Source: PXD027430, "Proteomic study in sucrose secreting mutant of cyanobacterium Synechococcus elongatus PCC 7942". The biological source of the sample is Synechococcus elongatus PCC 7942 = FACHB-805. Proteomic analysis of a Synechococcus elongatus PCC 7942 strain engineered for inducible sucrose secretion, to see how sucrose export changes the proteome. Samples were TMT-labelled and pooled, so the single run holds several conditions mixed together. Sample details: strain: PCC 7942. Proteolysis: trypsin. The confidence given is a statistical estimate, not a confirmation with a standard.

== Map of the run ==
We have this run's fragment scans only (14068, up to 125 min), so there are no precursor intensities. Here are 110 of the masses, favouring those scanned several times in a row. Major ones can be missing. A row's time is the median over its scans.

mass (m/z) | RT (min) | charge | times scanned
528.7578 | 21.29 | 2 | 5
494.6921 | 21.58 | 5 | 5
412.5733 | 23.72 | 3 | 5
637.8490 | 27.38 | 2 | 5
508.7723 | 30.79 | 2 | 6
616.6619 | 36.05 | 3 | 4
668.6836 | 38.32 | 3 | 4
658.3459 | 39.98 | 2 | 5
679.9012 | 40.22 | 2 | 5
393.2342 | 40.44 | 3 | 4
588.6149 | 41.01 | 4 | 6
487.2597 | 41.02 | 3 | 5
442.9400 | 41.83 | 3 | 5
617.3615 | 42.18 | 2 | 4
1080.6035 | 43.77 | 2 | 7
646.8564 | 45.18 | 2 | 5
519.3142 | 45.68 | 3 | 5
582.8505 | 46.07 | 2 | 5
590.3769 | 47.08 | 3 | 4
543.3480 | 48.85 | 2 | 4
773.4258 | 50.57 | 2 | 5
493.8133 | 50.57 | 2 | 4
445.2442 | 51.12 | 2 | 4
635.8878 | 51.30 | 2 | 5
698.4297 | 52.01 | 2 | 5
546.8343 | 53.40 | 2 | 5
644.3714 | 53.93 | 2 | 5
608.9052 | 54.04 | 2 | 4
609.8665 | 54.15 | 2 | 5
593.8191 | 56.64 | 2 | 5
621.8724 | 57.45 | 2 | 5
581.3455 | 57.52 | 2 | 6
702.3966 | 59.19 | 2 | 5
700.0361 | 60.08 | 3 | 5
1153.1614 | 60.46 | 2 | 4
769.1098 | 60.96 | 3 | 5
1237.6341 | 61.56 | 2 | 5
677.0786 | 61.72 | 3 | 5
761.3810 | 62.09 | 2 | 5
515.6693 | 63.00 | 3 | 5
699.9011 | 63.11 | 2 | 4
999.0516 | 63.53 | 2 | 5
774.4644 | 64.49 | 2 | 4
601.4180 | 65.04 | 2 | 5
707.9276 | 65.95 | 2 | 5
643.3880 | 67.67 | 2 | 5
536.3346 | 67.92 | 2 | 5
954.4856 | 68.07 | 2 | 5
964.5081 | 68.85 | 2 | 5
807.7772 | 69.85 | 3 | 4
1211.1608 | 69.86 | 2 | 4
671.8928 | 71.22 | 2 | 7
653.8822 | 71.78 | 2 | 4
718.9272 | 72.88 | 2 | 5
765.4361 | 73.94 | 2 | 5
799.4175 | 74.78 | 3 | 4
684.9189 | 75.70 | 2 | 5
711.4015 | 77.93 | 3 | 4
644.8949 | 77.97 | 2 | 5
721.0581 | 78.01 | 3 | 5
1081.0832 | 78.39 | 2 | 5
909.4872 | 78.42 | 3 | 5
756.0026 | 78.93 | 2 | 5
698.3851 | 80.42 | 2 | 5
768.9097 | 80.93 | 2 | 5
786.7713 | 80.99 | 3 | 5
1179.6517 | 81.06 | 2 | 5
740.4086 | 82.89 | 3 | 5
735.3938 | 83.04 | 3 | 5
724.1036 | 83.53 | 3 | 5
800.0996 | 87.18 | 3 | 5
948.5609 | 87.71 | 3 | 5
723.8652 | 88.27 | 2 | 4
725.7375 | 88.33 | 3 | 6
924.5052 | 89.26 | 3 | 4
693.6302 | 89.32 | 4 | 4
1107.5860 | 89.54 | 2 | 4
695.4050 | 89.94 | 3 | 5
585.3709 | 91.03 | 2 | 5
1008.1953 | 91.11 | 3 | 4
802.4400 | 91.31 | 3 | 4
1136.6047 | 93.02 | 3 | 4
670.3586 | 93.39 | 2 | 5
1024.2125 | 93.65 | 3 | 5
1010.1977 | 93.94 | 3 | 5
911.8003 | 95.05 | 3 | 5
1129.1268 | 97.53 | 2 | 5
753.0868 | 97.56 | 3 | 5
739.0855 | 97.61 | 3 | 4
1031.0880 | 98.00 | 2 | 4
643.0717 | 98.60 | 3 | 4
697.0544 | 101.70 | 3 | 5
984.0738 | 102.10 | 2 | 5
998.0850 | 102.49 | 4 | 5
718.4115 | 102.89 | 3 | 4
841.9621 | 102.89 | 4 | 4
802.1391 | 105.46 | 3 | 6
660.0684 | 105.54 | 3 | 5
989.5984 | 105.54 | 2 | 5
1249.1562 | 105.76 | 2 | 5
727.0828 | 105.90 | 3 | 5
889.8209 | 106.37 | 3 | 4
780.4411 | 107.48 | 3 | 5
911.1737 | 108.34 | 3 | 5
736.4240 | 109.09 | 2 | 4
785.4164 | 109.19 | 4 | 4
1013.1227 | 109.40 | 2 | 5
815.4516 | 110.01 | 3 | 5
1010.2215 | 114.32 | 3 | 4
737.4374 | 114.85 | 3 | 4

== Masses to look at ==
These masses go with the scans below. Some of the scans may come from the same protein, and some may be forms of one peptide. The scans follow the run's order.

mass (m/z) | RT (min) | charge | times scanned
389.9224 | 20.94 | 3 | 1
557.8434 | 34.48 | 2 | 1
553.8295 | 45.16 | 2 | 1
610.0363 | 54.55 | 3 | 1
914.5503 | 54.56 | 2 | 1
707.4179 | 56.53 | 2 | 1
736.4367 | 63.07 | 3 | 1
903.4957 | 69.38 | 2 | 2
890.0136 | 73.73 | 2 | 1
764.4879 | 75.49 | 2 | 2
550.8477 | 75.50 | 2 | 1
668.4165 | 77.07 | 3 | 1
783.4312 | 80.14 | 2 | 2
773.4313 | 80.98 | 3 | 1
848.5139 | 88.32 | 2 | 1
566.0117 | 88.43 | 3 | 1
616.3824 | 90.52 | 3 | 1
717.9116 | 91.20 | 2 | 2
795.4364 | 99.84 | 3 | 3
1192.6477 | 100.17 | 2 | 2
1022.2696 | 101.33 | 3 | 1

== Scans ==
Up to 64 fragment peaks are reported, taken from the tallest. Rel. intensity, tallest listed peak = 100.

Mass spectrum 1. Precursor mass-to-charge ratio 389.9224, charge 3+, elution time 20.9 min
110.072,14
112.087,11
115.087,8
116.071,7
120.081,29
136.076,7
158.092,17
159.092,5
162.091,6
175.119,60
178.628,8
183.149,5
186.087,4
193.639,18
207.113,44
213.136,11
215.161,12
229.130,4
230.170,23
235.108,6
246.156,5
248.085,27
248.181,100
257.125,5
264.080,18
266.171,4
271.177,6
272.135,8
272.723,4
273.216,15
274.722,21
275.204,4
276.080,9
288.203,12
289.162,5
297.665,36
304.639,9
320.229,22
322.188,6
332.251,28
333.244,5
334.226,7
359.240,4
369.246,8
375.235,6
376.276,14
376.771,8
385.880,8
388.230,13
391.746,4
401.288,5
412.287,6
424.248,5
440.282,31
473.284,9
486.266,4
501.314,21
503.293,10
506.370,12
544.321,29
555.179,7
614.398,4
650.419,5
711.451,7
Peak labels: {"175.119": "y1", "440.282": "b2-NH3", "230.170": "whole tag", "501.314": "y4", "193.639": "b1++", "158.092": "y1-NH3", "388.230": "y3", "112.087": "imm(R-NH3)", "272.135": "y2-NH3", "711.451": "y6", "334.226": "b4++", "650.419": "b4-NH3", "289.162": "y2", "614.398": "y5", "391.746": "y7++"}
Sequences that fit:
1. (+229.16)-RAPILVNR | 99%

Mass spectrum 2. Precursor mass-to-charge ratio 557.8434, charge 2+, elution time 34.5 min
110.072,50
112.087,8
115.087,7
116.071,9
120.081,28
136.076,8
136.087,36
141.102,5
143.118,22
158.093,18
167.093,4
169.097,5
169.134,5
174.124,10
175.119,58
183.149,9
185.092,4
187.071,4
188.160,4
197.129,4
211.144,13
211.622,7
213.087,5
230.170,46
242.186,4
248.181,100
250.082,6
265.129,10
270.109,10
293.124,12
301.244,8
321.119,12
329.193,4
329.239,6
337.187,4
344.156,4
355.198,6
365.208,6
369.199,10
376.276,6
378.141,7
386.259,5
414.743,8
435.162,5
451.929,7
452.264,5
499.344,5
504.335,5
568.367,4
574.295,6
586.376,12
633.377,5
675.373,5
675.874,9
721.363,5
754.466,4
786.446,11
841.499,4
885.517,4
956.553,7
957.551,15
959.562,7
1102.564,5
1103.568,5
Peak labels: {"175.119": "y1", "230.170": "whole tag", "158.093": "y1-NH3", "586.376": "b4", "786.446": "y8", "301.244": "a1", "112.087": "imm(R-NH3)", "329.239": "b1", "499.344": "b3", "386.259": "b2", "841.499": "b7", "754.466": "b6", "568.367": "b4-H2O"}
Sequences that fit:
1. (+229.16)-VGLSPASVR | 99%

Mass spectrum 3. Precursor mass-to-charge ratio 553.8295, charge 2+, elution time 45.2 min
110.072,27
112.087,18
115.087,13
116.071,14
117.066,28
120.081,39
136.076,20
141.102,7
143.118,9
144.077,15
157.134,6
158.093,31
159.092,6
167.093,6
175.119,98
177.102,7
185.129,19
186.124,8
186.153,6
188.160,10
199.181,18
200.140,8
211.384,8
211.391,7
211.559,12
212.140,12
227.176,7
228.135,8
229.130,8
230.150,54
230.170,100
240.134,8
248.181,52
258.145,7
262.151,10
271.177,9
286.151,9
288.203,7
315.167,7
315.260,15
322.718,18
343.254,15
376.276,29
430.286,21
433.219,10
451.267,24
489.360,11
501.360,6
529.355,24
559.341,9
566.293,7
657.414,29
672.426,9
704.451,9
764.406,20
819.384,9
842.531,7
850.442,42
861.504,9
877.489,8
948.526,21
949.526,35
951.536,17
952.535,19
Peak labels: {"230.170": "whole tag", "175.119": "y1", "120.081": "imm(F)", "158.093": "y1-NH3", "657.414": "b4", "529.355": "b3", "430.286": "b2", "764.406": "y7", "112.087": "imm(R-NH3)", "343.254": "b1", "315.260": "a1", "433.219": "y4-NH3", "861.504": "b6", "286.151": "y3-NH3", "229.130": "y2-NH3", "315.167": "internal SVQ", "501.360": "a3"}
Sequences that fit:
1. (+229.16)-LSVQFGAR | 99%

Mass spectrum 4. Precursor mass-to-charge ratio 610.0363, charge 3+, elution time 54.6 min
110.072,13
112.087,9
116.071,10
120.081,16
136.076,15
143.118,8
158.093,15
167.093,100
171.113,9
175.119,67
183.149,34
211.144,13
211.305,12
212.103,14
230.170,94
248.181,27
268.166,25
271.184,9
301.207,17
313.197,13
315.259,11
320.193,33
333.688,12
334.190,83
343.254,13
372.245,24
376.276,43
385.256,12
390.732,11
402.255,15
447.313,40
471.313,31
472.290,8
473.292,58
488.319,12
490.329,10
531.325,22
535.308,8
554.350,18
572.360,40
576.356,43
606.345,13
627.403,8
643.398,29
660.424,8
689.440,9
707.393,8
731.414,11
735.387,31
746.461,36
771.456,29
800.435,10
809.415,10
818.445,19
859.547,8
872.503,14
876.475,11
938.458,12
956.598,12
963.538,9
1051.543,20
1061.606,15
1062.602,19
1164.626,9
Peak labels: {"230.170": "whole tag", "576.356": "y3", "376.276": "y1", "447.313": "y2", "572.360": "b4", "746.461": "y5", "471.313": "b3", "771.456": "b6", "643.398": "b5", "268.166": "internal PLG", "372.245": "b2", "554.350": "b4-H2O", "301.207": "b1", "872.503": "b7", "956.598": "y7", "689.440": "y4", "859.547": "y6"}
Sequences that fit:
1. (+229.16)-AAVTAQTPLGIEAK(+229.16) | 99%
Probably mixed in: (+229.16)-LTSAESLLR, charge 2, m/z 609.87; its peaks: y1 175.119, y4 488.319, b5 731.414, b6 818.445, y8 876.475

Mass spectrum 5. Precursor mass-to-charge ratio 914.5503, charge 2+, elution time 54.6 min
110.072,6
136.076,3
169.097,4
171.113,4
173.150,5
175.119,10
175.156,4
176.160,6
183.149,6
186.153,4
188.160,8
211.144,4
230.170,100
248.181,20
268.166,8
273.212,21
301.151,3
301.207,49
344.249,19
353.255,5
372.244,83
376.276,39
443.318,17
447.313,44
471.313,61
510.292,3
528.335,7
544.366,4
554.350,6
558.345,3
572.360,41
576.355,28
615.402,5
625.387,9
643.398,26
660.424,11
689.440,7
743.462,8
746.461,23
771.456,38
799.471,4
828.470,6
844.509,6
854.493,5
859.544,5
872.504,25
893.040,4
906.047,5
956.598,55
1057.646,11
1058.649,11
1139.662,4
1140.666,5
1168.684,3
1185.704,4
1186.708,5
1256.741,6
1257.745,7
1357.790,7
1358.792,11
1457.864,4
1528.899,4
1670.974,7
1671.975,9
Same neutral mass as scan 4, at another charge and at about the same time. The peaks in common include that scan's b7, y1, y2, y3, y4, y5, y6 and y7.
Peak labels: {"230.170": "whole tag", "372.244": "b2", "471.313": "b3", "956.598": "y7", "301.207": "b1", "447.313": "y2", "572.360": "b4", "376.276": "y1", "771.456": "b6", "576.355": "y3", "643.398": "b5", "872.504": "b7", "746.461": "y5", "273.212": "a1", "344.249": "a2", "443.318": "a3", "1058.649": "y8 isotope", "1358.792": "y11 isotope", "1057.646": "y8", "625.387": "b5-H2O", "743.462": "a6", "268.166": "internal PLG", "1257.745": "y10 isotope", "689.440": "y4", "1357.790": "y11", "183.149": "internal PL-CO", "1256.741": "y10", "554.350": "b4-H2O", "844.509": "a7", "854.493": "b7-H2O", "615.402": "a5", "859.544": "y6", "1186.708": "y9 isotope", "1140.666": "b10 isotope", "171.113": "internal AV", "211.144": "internal PL", "1139.662": "b10", "1185.704": "y9", "544.366": "a4", "558.345": "y3-H2O", "301.151": "internal TAQ", "1168.684": "y9-NH3", "510.292": "internal PLGIE"}
Sequences that fit:
1. (+229.16)-AAVTAQTPLGIEAK(+229.16) | 99%

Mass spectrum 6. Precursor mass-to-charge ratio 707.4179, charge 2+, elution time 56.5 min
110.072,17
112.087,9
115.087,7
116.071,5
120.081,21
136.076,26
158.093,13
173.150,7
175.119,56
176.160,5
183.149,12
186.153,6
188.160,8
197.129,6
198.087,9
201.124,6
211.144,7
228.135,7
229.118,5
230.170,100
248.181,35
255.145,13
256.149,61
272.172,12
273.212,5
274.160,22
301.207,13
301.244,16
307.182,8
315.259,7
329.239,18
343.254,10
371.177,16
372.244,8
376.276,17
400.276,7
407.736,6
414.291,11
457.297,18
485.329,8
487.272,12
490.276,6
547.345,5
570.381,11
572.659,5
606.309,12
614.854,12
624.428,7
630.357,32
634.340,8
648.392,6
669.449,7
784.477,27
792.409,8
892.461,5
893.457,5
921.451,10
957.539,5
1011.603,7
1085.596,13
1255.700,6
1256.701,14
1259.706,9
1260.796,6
Peak labels: {"230.170": "whole tag", "175.119": "y1", "630.357": "y5", "784.477": "b5", "457.297": "b2", "329.239": "b1", "301.244": "a1", "1085.596": "y9", "158.093": "y1-NH3", "570.381": "b3", "112.087": "imm(R-NH3)", "1011.603": "b7", "669.449": "b4", "957.539": "y8"}
Sequences that fit:
1. (+229.16)-VQIVDINVER | 99%

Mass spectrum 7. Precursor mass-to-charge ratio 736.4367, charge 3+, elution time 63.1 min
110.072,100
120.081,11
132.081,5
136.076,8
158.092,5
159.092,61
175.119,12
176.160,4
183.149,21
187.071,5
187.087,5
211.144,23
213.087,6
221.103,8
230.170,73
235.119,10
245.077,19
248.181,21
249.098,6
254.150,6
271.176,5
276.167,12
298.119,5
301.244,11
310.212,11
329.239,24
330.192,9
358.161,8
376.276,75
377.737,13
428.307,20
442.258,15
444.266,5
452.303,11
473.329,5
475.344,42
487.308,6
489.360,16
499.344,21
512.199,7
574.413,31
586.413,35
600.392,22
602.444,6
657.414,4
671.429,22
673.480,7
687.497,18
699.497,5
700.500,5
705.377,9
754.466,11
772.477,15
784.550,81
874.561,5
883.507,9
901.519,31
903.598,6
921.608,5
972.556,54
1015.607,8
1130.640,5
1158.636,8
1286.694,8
Peak labels: {"110.072": "imm(H)", "784.550": "y5", "376.276": "y1", "230.170": "whole tag", "159.092": "imm(W)", "972.556": "b8", "475.344": "y2", "901.519": "b7", "574.413": "y3", "329.239": "b1", "211.144": "internal PL", "600.392": "b4", "671.429": "b5", "499.344": "b3", "183.149": "internal PL-CO", "428.307": "b2", "687.497": "y4", "772.477": "b6", "301.244": "a1", "754.466": "b6-H2O", "310.212": "internal PLV", "235.119": "internal HP", "883.507": "b7-H2O", "1286.694": "b10", "1158.636": "b9", "921.608": "y6", "1130.640": "a9"}
Sequences that fit:
1. (+229.16)-VVATATEAWQHPLVVK(+229.16) | 99%

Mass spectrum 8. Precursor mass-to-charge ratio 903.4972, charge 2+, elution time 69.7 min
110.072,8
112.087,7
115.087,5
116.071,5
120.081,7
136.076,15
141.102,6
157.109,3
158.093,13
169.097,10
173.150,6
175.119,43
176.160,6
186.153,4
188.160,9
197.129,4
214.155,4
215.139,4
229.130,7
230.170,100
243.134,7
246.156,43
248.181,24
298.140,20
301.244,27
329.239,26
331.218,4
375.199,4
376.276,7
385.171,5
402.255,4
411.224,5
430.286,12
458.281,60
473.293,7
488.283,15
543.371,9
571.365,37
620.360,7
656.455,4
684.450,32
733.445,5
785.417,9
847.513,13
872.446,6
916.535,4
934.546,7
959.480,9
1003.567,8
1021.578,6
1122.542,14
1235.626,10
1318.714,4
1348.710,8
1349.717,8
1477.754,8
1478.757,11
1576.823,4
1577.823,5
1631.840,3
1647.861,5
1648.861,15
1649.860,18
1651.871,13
Peak labels: {"230.170": "whole tag", "458.281": "b2", "175.119": "y1", "246.156": "y2", "571.365": "b3", "684.450": "b4", "301.244": "a1", "329.239": "b1", "298.140": "internal PAE", "136.076": "imm(Y)", "488.283": "y4", "1122.542": "y10", "158.093": "y1-NH3", "847.513": "b5", "430.286": "a2", "1478.757": "y13 isotope", "169.097": "internal PA", "1235.626": "y11", "785.417": "y7", "959.480": "y9", "543.371": "a3", "1003.567": "b7-H2O", "1477.754": "y13", "1349.717": "y12 isotope", "1348.710": "y12", "229.130": "y2-NH3", "934.546": "b6", "243.134": "internal EL", "112.087": "imm(R-NH3)", "1021.578": "b7", "141.102": "internal PA-CO", "872.446": "y8", "385.171": "internal SPAE", "411.224": "internal PAEI", "215.139": "internal EL-CO", "656.455": "a4", "375.199": "y3", "916.535": "b6-H2O", "1318.714": "b10", "157.109": "y1-H2O"}
Sequences that fit:
1. (+229.16)-VELLYSSPAEIEAR | 99%

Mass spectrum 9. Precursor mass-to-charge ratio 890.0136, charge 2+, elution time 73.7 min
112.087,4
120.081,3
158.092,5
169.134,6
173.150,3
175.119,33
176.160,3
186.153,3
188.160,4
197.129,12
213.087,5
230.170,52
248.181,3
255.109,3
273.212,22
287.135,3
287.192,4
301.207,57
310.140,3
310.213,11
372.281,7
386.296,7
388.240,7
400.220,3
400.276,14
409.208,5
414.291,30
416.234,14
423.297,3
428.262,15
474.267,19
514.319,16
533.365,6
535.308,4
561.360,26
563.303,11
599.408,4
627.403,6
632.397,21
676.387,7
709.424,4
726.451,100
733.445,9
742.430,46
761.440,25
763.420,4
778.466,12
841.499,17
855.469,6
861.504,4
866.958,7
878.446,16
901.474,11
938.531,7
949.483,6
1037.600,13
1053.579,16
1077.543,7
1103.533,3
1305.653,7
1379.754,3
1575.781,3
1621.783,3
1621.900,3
Peak labels: {"726.451": "y6", "301.207": "b1", "230.170": "whole tag", "742.430": "b5", "175.119": "y1", "273.212": "a1", "841.499": "b6", "514.319": "b3", "1053.579": "b8", "400.276": "b2", "1037.600": "y9", "197.129": "internal VP", "310.213": "internal PVI", "938.531": "y8", "372.281": "a2", "169.134": "internal VP-CO", "627.403": "b4", "213.087": "internal PD", "409.208": "internal VPDP", "158.092": "y1-NH3", "112.087": "imm(R-NH3)", "709.424": "y6-NH3", "599.408": "a4", "1379.754": "y12", "310.140": "internal PDP", "400.220": "y3-NH3", "287.135": "y2-NH3", "423.297": "internal PVII"}
Sequences that fit:
1. (+229.16)-AVNLDVPDPVIIER | 99%

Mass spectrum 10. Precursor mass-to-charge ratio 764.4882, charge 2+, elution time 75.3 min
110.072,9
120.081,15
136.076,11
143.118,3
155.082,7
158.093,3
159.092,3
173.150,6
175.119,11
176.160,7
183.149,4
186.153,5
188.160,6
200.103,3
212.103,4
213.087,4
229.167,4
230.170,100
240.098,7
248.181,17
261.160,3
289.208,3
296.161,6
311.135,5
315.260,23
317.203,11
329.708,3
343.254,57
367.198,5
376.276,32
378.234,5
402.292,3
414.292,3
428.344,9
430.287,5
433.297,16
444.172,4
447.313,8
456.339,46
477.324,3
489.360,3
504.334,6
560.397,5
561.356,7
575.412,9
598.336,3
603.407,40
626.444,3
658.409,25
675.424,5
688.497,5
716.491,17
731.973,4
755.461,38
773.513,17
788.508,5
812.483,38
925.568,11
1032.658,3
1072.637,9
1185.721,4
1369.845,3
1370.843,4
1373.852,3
Peak labels: {"230.170": "whole tag", "343.254": "b1", "456.339": "b2", "603.407": "b3", "755.461": "y6", "812.483": "y7", "376.276": "y1", "658.409": "y5", "315.260": "a1", "716.491": "b4", "773.513": "b5", "433.297": "y2", "120.081": "imm(F)", "925.568": "y8", "575.412": "a3", "428.344": "a2", "1072.637": "y9", "561.356": "y4", "155.082": "internal GP", "504.334": "y3", "378.234": "y6++", "688.497": "a4", "1185.721": "y10", "329.708": "y5++", "261.160": "internal IF"}
Sequences that fit:
1. (+229.16)-LIFLGPPGAGK(+229.16) | 99%

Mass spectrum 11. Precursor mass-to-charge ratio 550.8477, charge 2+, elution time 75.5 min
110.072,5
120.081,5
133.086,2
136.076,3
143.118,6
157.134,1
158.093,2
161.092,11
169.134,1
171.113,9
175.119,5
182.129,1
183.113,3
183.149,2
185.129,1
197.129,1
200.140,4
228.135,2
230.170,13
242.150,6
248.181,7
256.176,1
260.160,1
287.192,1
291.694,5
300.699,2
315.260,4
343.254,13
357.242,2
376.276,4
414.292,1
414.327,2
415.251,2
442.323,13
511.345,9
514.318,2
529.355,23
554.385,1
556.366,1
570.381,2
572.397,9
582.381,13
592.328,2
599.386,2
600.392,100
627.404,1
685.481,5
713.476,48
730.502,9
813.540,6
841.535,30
Peak labels: {"600.392": "b4", "713.476": "b5", "841.535": "b6", "529.355": "b3", "230.170": "whole tag", "442.323": "b2", "582.381": "b4-H2O", "343.254": "b1", "161.092": "y2", "511.345": "b3-H2O", "171.113": "internal VA", "572.397": "a4", "143.118": "internal VA-CO", "242.150": "y3-H2O", "813.540": "a6", "685.481": "a5", "315.260": "a1", "200.140": "internal QV-CO", "228.135": "internal QV", "414.327": "a2", "185.129": "internal AL", "260.160": "y3", "157.134": "internal AL-CO"}
Sequences that fit:
1. (+229.16)-LVSALQVAA | 99%

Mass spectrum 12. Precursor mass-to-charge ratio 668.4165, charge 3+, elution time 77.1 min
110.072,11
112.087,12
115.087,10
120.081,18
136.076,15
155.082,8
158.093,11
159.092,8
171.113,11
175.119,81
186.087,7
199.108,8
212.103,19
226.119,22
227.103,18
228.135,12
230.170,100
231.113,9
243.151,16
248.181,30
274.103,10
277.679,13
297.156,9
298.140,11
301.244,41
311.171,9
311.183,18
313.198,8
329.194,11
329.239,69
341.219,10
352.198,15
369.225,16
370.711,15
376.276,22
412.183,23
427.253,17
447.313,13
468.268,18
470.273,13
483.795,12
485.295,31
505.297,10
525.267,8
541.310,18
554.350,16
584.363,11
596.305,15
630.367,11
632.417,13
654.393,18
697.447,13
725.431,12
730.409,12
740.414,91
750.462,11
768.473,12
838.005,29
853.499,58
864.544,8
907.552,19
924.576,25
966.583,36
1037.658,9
Peak labels: {"230.170": "whole tag", "740.414": "b5", "175.119": "y1", "329.239": "b1", "853.499": "b6", "301.244": "a1", "966.583": "b7", "485.295": "y4", "838.005": "y16++", "924.576": "y9", "412.183": "internal PQAD", "226.119": "internal PQ", "907.552": "y9-NH3", "468.268": "y4-NH3", "311.183": "internal PGR", "243.151": "y4++", "554.350": "b3", "697.447": "y6", "632.417": "y12++", "228.135": "internal GAV", "112.087": "imm(R-NH3)", "171.113": "internal IG", "158.093": "y1-NH3", "584.363": "y5", "341.219": "internal IGAV", "1037.658": "y10", "297.156": "internal PQA", "525.267": "internal PQADL", "155.082": "internal PG"}
Sequences that fit:
1. (+229.16)-VPQADLLIGAVLVPGRR | 99%

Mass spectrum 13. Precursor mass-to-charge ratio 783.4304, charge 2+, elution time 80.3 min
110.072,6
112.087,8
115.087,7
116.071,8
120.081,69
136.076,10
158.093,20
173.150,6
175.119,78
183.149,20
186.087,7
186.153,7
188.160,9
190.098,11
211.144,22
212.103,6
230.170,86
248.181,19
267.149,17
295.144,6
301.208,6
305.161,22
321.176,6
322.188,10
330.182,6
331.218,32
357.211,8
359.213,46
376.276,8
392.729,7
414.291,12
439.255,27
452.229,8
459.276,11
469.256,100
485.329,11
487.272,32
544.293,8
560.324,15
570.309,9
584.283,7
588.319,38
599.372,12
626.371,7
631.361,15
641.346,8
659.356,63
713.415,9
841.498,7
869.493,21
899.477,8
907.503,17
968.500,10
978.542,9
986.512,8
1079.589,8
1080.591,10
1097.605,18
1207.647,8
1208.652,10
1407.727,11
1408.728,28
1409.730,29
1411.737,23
Peak labels: {"469.256": "y3", "230.170": "whole tag", "175.119": "y1", "120.081": "imm(F)", "659.356": "b4", "359.213": "b1", "588.319": "b3", "487.272": "b2", "331.218": "a1", "439.255": "internal PLID", "211.144": "internal PL", "305.161": "y2-NH3", "869.493": "b6", "158.093": "y1-NH3", "183.149": "internal PL-CO", "1097.605": "b8", "907.503": "y7", "267.149": "internal FF-CO", "631.361": "a4", "560.324": "a3", "459.276": "a2", "322.188": "y2", "1080.591": "y9 isotope", "1208.652": "y10 isotope", "978.542": "y8", "570.309": "b3-H2O", "1079.589": "y9", "641.346": "b4-H2O", "1207.647": "y10", "112.087": "imm(R-NH3)", "452.229": "y3-NH3", "841.498": "a6", "584.283": "y4", "295.144": "internal FF"}
Sequences that fit:
1. (+229.16)-EQTAPLIDFFR | 99%

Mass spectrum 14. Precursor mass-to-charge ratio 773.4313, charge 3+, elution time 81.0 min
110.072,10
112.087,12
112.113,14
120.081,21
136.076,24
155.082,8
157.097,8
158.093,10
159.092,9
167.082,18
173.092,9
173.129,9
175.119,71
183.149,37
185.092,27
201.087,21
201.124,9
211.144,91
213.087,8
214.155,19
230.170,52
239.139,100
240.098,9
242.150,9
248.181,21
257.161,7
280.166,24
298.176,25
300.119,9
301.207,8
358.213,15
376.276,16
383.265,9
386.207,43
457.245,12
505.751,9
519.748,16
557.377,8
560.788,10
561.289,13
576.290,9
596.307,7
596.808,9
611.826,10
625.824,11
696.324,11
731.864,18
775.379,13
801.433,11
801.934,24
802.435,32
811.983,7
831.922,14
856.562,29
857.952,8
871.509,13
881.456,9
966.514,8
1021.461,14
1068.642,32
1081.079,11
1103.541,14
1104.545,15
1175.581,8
Peak labels: {"175.119": "y1", "230.170": "whole tag", "1068.642": "y10", "856.562": "y8", "136.076": "imm(Y)", "731.864": "b11++", "519.748": "b7++", "1021.461": "b7-NH3", "831.922": "b13++", "775.379": "b12++", "112.087": "imm(R-NH3)", "696.324": "b4", "625.824": "b9++", "158.093": "y1-NH3", "300.119": "internal PDS", "576.290": "b8++", "383.265": "internal LVLG", "881.456": "b14++", "557.377": "y5", "966.514": "b16++", "811.983": "y15++", "257.161": "y2-NH3"}
Sequences that fit:
1. (+229.16)-GYMDRGELVPDSLVLGLVR | 99%

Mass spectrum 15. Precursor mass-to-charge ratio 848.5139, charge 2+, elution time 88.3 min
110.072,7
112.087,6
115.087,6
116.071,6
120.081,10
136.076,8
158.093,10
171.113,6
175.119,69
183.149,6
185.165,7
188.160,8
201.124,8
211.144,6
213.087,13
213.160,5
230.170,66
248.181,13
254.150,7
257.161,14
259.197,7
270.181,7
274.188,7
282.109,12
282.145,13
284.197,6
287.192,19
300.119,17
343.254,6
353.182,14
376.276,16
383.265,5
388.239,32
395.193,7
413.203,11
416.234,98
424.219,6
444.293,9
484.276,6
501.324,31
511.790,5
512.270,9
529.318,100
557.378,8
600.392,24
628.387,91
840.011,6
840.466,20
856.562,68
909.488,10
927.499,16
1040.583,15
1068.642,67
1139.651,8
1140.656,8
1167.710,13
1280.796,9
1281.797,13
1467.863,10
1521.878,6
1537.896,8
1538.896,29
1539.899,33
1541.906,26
Relative to scan 14, the neutral mass is about 622.26 Da lighter. The peaks in common include scan 14's y1, y5, y8 and y10.
Peak labels: {"529.318": "b3", "416.234": "b2", "628.387": "b4", "175.119": "y1", "856.562": "y8", "1068.642": "y10", "230.170": "whole tag", "388.239": "a2", "501.324": "a3", "600.392": "a4", "840.466": "b6", "287.192": "b1", "300.119": "internal PDS", "927.499": "b7", "1040.583": "b8", "257.161": "y2-NH3", "1167.710": "y11", "1281.797": "y12 isotope", "213.087": "internal PD", "282.109": "internal PDS-H2O", "413.203": "internal PDSL", "158.093": "y1-NH3", "909.488": "b7-H2O", "1280.796": "y12", "444.293": "y4", "512.270": "internal PDSLV", "1140.656": "b9 isotope", "201.124": "internal SL", "557.378": "y5", "1139.651": "b9", "274.188": "y2", "270.181": "internal VLG", "259.197": "a1", "185.165": "internal LV-CO", "112.087": "imm(R-NH3)", "284.197": "internal LGL", "171.113": "internal LG", "383.265": "internal LVLG", "213.160": "internal LV"}
Sequences that fit:
1. (+229.16)-GELVPDSLVLGLVR | 99%

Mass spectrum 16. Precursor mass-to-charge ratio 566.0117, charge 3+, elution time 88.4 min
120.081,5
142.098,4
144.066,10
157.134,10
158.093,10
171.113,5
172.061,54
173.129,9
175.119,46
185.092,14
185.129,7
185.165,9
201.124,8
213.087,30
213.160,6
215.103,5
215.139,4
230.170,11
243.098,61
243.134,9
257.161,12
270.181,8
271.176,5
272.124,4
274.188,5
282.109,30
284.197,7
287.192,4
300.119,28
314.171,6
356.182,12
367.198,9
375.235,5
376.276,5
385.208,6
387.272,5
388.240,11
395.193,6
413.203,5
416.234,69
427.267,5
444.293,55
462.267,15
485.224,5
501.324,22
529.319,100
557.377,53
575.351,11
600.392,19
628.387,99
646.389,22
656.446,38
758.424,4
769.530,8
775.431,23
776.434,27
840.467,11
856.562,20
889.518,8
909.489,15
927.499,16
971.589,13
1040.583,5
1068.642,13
The same neutral mass as scan 15, at another charge and at about the same time. Recurring here: that scan's b7, b8, y1, y2, y4, y5, y8 and y10.
Peak labels: {"529.319": "b3", "628.387": "b4", "416.234": "b2", "444.293": "y4", "557.377": "y5", "175.119": "y1", "656.446": "y6", "213.087": "internal PD", "282.109": "internal PDS-H2O", "300.119": "internal PDS", "501.324": "a3", "856.562": "y8", "600.392": "a4", "927.499": "b7", "909.489": "b7-H2O", "185.092": "internal PD-CO", "971.589": "y9", "1068.642": "y10", "257.161": "y2-NH3", "840.467": "b6", "388.240": "a2", "575.351": "y11-H2O++", "230.170": "whole tag", "158.093": "y1-NH3", "185.165": "internal LV-CO", "243.134": "internal EL", "173.129": "internal SL-CO", "201.124": "internal SL", "769.530": "y7", "270.181": "internal VLG", "284.197": "internal LGL", "213.160": "internal LV", "427.267": "y4-NH3", "171.113": "internal LG", "413.203": "internal PDSL", "274.188": "y2", "1040.583": "b8", "387.272": "y3", "287.192": "b1", "215.139": "internal EL-CO"}
Sequences that fit:
1. (+229.16)-GELVPDSLVLGLVR | 99%

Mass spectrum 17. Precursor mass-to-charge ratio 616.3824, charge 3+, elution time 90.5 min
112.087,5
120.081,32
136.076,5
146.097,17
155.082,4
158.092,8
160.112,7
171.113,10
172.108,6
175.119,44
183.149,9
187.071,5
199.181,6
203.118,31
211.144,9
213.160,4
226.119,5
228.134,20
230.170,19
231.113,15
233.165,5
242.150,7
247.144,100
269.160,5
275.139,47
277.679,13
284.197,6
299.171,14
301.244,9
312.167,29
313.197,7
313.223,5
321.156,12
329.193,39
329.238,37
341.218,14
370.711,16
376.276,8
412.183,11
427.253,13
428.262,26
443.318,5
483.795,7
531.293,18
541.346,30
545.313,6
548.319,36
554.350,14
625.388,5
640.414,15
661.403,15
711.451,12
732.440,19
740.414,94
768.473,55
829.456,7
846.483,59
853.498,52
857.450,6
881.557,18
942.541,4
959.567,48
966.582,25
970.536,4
Against scan 12, this peptide measures about 156.10 Da lighter. The peaks in common include scan 12's b1, b3, b5, b6, b7 and y1. Shifted by that mass: scan 12's y4 to 329.193 (y3 here), y5 to 428.262 (y4 here), y6 to 541.346 (y5 here), y9 to 768.473 (y8 here), y10 to 881.557 (y9 here).
Peak labels: {"740.414": "b5", "768.473": "y8", "853.498": "b6", "175.119": "y1", "329.193": "y3", "329.238": "b1", "541.346": "y5", "312.167": "y3-NH3", "428.262": "y4", "966.582": "b7", "228.134": "internal GAV", "230.170": "whole tag", "881.557": "y9", "640.414": "y6", "341.218": "internal IGAV", "554.350": "b3", "711.451": "y7", "412.183": "internal PQAD", "171.113": "internal IG", "301.244": "a1", "158.092": "y1-NH3", "242.150": "internal IGA", "284.197": "internal LIG", "625.388": "b4", "226.119": "internal PQ", "187.071": "internal AD", "112.087": "imm(R-NH3)", "155.082": "internal PG", "213.160": "internal VL"}
Sequences that fit:
1. (+229.16)-VPQADLLIGAVLVPGR | 99%

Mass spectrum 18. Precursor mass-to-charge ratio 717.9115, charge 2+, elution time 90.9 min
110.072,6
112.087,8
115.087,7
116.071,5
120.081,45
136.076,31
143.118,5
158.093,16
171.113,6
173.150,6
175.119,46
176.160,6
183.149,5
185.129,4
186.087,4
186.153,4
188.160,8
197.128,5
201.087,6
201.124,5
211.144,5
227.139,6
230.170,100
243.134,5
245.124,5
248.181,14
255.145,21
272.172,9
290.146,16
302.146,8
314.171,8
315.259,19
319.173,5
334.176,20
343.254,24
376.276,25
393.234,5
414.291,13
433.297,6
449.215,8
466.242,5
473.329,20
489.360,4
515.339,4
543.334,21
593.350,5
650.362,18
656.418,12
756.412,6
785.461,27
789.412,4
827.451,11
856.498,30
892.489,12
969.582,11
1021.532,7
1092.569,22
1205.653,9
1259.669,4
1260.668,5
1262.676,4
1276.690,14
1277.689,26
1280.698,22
Peak labels: {"230.170": "whole tag", "175.119": "y1", "120.081": "imm(F)", "856.498": "b6", "785.461": "b5", "343.254": "b1", "1092.569": "y10", "543.334": "b3", "315.259": "a1", "650.362": "y6", "158.093": "y1-NH3", "414.291": "b2", "656.418": "b4", "892.489": "y8", "969.582": "b7", "302.146": "y3-NH3", "112.087": "imm(R-NH3)", "314.171": "internal AEL", "449.215": "y4-NH3", "1021.532": "y9", "201.087": "internal AE", "466.242": "y4", "245.124": "y2-NH3", "243.134": "internal EL", "319.173": "y3", "515.339": "a3", "185.129": "internal AL"}
Sequences that fit:
1. (+229.16)-LAELEALFGSR | 99%

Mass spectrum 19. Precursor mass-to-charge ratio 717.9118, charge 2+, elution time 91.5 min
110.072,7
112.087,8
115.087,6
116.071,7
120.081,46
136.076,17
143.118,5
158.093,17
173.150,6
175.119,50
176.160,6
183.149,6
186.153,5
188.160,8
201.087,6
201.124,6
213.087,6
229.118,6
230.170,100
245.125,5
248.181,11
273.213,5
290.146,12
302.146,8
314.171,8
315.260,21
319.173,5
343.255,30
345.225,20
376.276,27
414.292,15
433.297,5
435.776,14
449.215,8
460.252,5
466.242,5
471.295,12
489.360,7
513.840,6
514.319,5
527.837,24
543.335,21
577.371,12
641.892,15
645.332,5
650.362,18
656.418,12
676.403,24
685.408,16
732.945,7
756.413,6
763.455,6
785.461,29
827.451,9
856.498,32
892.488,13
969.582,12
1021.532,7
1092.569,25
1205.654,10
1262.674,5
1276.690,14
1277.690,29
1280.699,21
Same precursor as scan 18. Shared peaks include scan 18's b7, y1, y3, y4, y6, y8, y9 and y10.
Peak labels: {"230.170": "whole tag", "175.119": "y1", "120.081": "imm(F)", "856.498": "b6", "343.255": "b1", "785.461": "b5", "1092.569": "y10", "315.260": "a1", "543.335": "b3", "650.362": "y6", "158.093": "y1-NH3", "414.292": "b2", "892.488": "y8", "656.418": "b4", "969.582": "b7", "302.146": "y3-NH3", "449.215": "y4-NH3", "314.171": "internal AEL", "112.087": "imm(R-NH3)", "1021.532": "y9", "201.087": "internal AE", "245.125": "y2-NH3", "319.173": "y3", "466.242": "y4"}
Sequences that fit:
1. (+229.16)-LAELEALFGSR | 99%

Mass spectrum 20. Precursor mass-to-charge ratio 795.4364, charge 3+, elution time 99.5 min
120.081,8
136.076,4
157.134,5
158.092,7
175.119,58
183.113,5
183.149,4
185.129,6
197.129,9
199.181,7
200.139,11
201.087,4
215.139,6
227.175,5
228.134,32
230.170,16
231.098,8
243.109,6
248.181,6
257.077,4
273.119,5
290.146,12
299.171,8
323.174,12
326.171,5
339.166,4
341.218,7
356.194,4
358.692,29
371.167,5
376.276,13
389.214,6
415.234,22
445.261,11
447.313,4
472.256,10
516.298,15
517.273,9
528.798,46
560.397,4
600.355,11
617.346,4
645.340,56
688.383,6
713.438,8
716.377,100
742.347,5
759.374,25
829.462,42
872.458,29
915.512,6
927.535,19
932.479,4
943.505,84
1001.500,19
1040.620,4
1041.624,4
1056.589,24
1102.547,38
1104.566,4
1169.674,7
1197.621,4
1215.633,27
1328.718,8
Peak labels: {"716.377": "b5", "943.505": "b7", "175.119": "y1", "645.340": "b4", "829.462": "b6", "1102.547": "y9", "228.134": "internal LN", "872.458": "y7", "1215.633": "y10", "759.374": "y6", "1056.589": "b8", "1001.500": "y8", "230.170": "whole tag", "516.298": "b3", "290.146": "y2", "445.261": "b2", "200.139": "internal LN-CO", "197.129": "internal LT-H2O", "517.273": "y4", "1328.718": "y11", "299.171": "internal ALN", "231.098": "internal TE", "1169.674": "b9", "341.218": "internal LNL", "199.181": "internal LL-CO", "158.092": "y1-NH3", "243.109": "internal NQ", "215.139": "internal LT", "389.214": "y3", "185.129": "internal AL", "915.512": "a7", "688.383": "a5", "227.175": "internal LL", "742.347": "y6-NH3", "371.167": "internal NQQ", "157.134": "internal AL-CO", "273.119": "y2-NH3", "201.087": "internal AE", "1197.621": "y10-H2O", "356.194": "internal INQ", "617.346": "a4"}
Sequences that fit:
1. (+229.16)-SQAEALNLLLTEINQQVDR | 85%
2. (+229.16)-SQAEALNLLLTEIQNQVDR | 10%
The peaks leave doubt about the order of one residue pair.

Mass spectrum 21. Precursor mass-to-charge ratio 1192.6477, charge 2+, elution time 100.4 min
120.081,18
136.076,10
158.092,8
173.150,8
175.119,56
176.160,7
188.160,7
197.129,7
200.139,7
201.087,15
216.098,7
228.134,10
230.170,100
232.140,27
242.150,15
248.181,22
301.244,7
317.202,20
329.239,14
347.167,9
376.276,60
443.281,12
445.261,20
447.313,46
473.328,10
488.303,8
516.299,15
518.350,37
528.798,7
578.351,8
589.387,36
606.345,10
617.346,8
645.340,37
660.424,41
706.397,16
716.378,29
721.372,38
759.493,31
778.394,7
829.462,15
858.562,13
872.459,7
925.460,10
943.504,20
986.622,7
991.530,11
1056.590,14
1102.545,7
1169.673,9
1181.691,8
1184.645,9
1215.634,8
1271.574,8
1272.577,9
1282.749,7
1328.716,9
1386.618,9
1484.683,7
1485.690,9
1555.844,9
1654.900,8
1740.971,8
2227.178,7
The same neutral mass as scan 20, at another charge. The peaks in common include scan 20's b7, b8, b9, y1, y7, y9, y10 and y11.
Peak labels: {"230.170": "whole tag", "175.119": "y1", "645.340": "b4", "716.378": "b5", "445.261": "b2", "943.504": "b7", "317.202": "b1", "516.299": "b3", "829.462": "b6", "1056.590": "b8", "1328.716": "y11", "1169.673": "b9", "1555.844": "y13", "1215.634": "y10", "617.346": "a4", "158.092": "y1-NH3", "488.303": "a3", "1102.545": "y9", "1282.749": "b10", "872.459": "y7"}
Sequences that fit:
1. (+229.16)-SQAEALNLLLTEINQQVDR | 95%

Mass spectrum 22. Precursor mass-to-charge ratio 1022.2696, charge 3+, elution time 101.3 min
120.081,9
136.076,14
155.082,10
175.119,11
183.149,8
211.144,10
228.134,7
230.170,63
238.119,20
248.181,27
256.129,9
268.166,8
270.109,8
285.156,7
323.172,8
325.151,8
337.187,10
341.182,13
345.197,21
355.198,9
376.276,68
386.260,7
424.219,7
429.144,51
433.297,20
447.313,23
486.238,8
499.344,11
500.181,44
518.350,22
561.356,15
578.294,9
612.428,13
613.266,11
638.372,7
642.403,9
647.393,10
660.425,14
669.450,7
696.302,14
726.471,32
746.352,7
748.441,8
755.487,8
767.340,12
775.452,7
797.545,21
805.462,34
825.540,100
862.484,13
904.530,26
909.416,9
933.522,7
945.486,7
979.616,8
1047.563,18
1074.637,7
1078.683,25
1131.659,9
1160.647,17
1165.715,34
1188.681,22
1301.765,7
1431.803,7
Peak labels: {"825.540": "b7", "376.276": "y1", "230.170": "whole tag", "805.462": "y6", "1165.715": "b11", "726.471": "b6", "904.530": "y7", "1078.683": "b10", "447.313": "y2", "1188.681": "y11", "518.350": "y3", "797.545": "a7", "238.119": "internal PGT-H2O", "612.428": "b4", "341.182": "internal PGVS", "499.344": "b3", "647.393": "y4", "155.082": "internal PG", "256.129": "internal PGT", "1131.659": "y10", "355.198": "internal PGTV", "748.441": "y5", "486.238": "internal PGTVM", "979.616": "b9", "1301.765": "y12", "228.134": "internal LGG", "386.260": "b2", "669.450": "b5", "285.156": "internal LGGG", "1074.637": "y9"}
Sequences that fit:
1. (+229.16)-GVLLGGVPGVSPGTVMILGGGIVGTEAAK(+229.16) | 99%

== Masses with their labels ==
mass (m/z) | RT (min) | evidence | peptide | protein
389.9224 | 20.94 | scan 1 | (+229.16)-RAPILVNR | Alanine dehydrogenase (Q31MC9)
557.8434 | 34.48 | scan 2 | (+229.16)-VGLSPASVR | Alanine dehydrogenase (Q31MC9)
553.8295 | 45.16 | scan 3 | (+229.16)-LSVQFGAR | Alanine dehydrogenase (Q31MC9)
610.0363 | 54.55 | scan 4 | (+229.16)-AAVTAQTPLGIEAK(+229.16) | adk
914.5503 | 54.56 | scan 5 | (+229.16)-AAVTAQTPLGIEAK(+229.16) | adk
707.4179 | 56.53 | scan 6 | (+229.16)-VQIVDINVER | Alanine dehydrogenase (Q31MC9)
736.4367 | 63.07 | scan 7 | (+229.16)-VVATATEAWQHPLVVK(+229.16) | Alanine dehydrogenase (Q31MC9)
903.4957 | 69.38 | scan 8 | (+229.16)-VELLYSSPAEIEAR | Alanine dehydrogenase (Q31MC9)
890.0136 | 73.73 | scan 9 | (+229.16)-AVNLDVPDPVIIER | adk
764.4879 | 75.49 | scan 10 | (+229.16)-LIFLGPPGAGK(+229.16) | adk
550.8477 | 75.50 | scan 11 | (+229.16)-LVSALQVAA | adk
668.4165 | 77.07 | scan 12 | (+229.16)-VPQADLLIGAVLVPGRR | Alanine dehydrogenase (Q31MC9)
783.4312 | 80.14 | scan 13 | (+229.16)-EQTAPLIDFFR | adk
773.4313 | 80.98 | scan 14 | (+229.16)-GYMDRGELVPDSLVLGLVR | adk
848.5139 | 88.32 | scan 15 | (+229.16)-GELVPDSLVLGLVR | adk
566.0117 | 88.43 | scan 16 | (+229.16)-GELVPDSLVLGLVR | adk
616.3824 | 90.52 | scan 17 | (+229.16)-VPQADLLIGAVLVPGR | Alanine dehydrogenase (Q31MC9)
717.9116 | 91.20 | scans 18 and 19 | (+229.16)-LAELEALFGSR | Alanine dehydrogenase (Q31MC9)
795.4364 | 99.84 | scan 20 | (+229.16)-SQAEALNLLLTEINQQVDR | adk
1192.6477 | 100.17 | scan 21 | (+229.16)-SQAEALNLLLTEINQQVDR | adk
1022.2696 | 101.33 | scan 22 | (+229.16)-GVLLGGVPGVSPGTVMILGGGIVGTEAAK(+229.16) | Alanine dehydrogenase (Q31MC9)

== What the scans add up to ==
- Scans 1, 2, 3, 6, 7, 8, 12, 17, 18, 19 and 22: 10 peptides of Alanine dehydrogenase (Synpcc7942_1760, Q31MC9). These scans cover residues 16-24, 57-72, 139-146, 156-184 and 193-251 of its 363 residues.
- Scans 4, 5, 9, 10, 11, 13, 14, 15, 16, 20 and 21: 8 peptides of Adenylate kinase (adk, Q31L26). These scans cover residues 4-14, 38-70, 92-124, 147-157 and 178-186 of its 186 residues.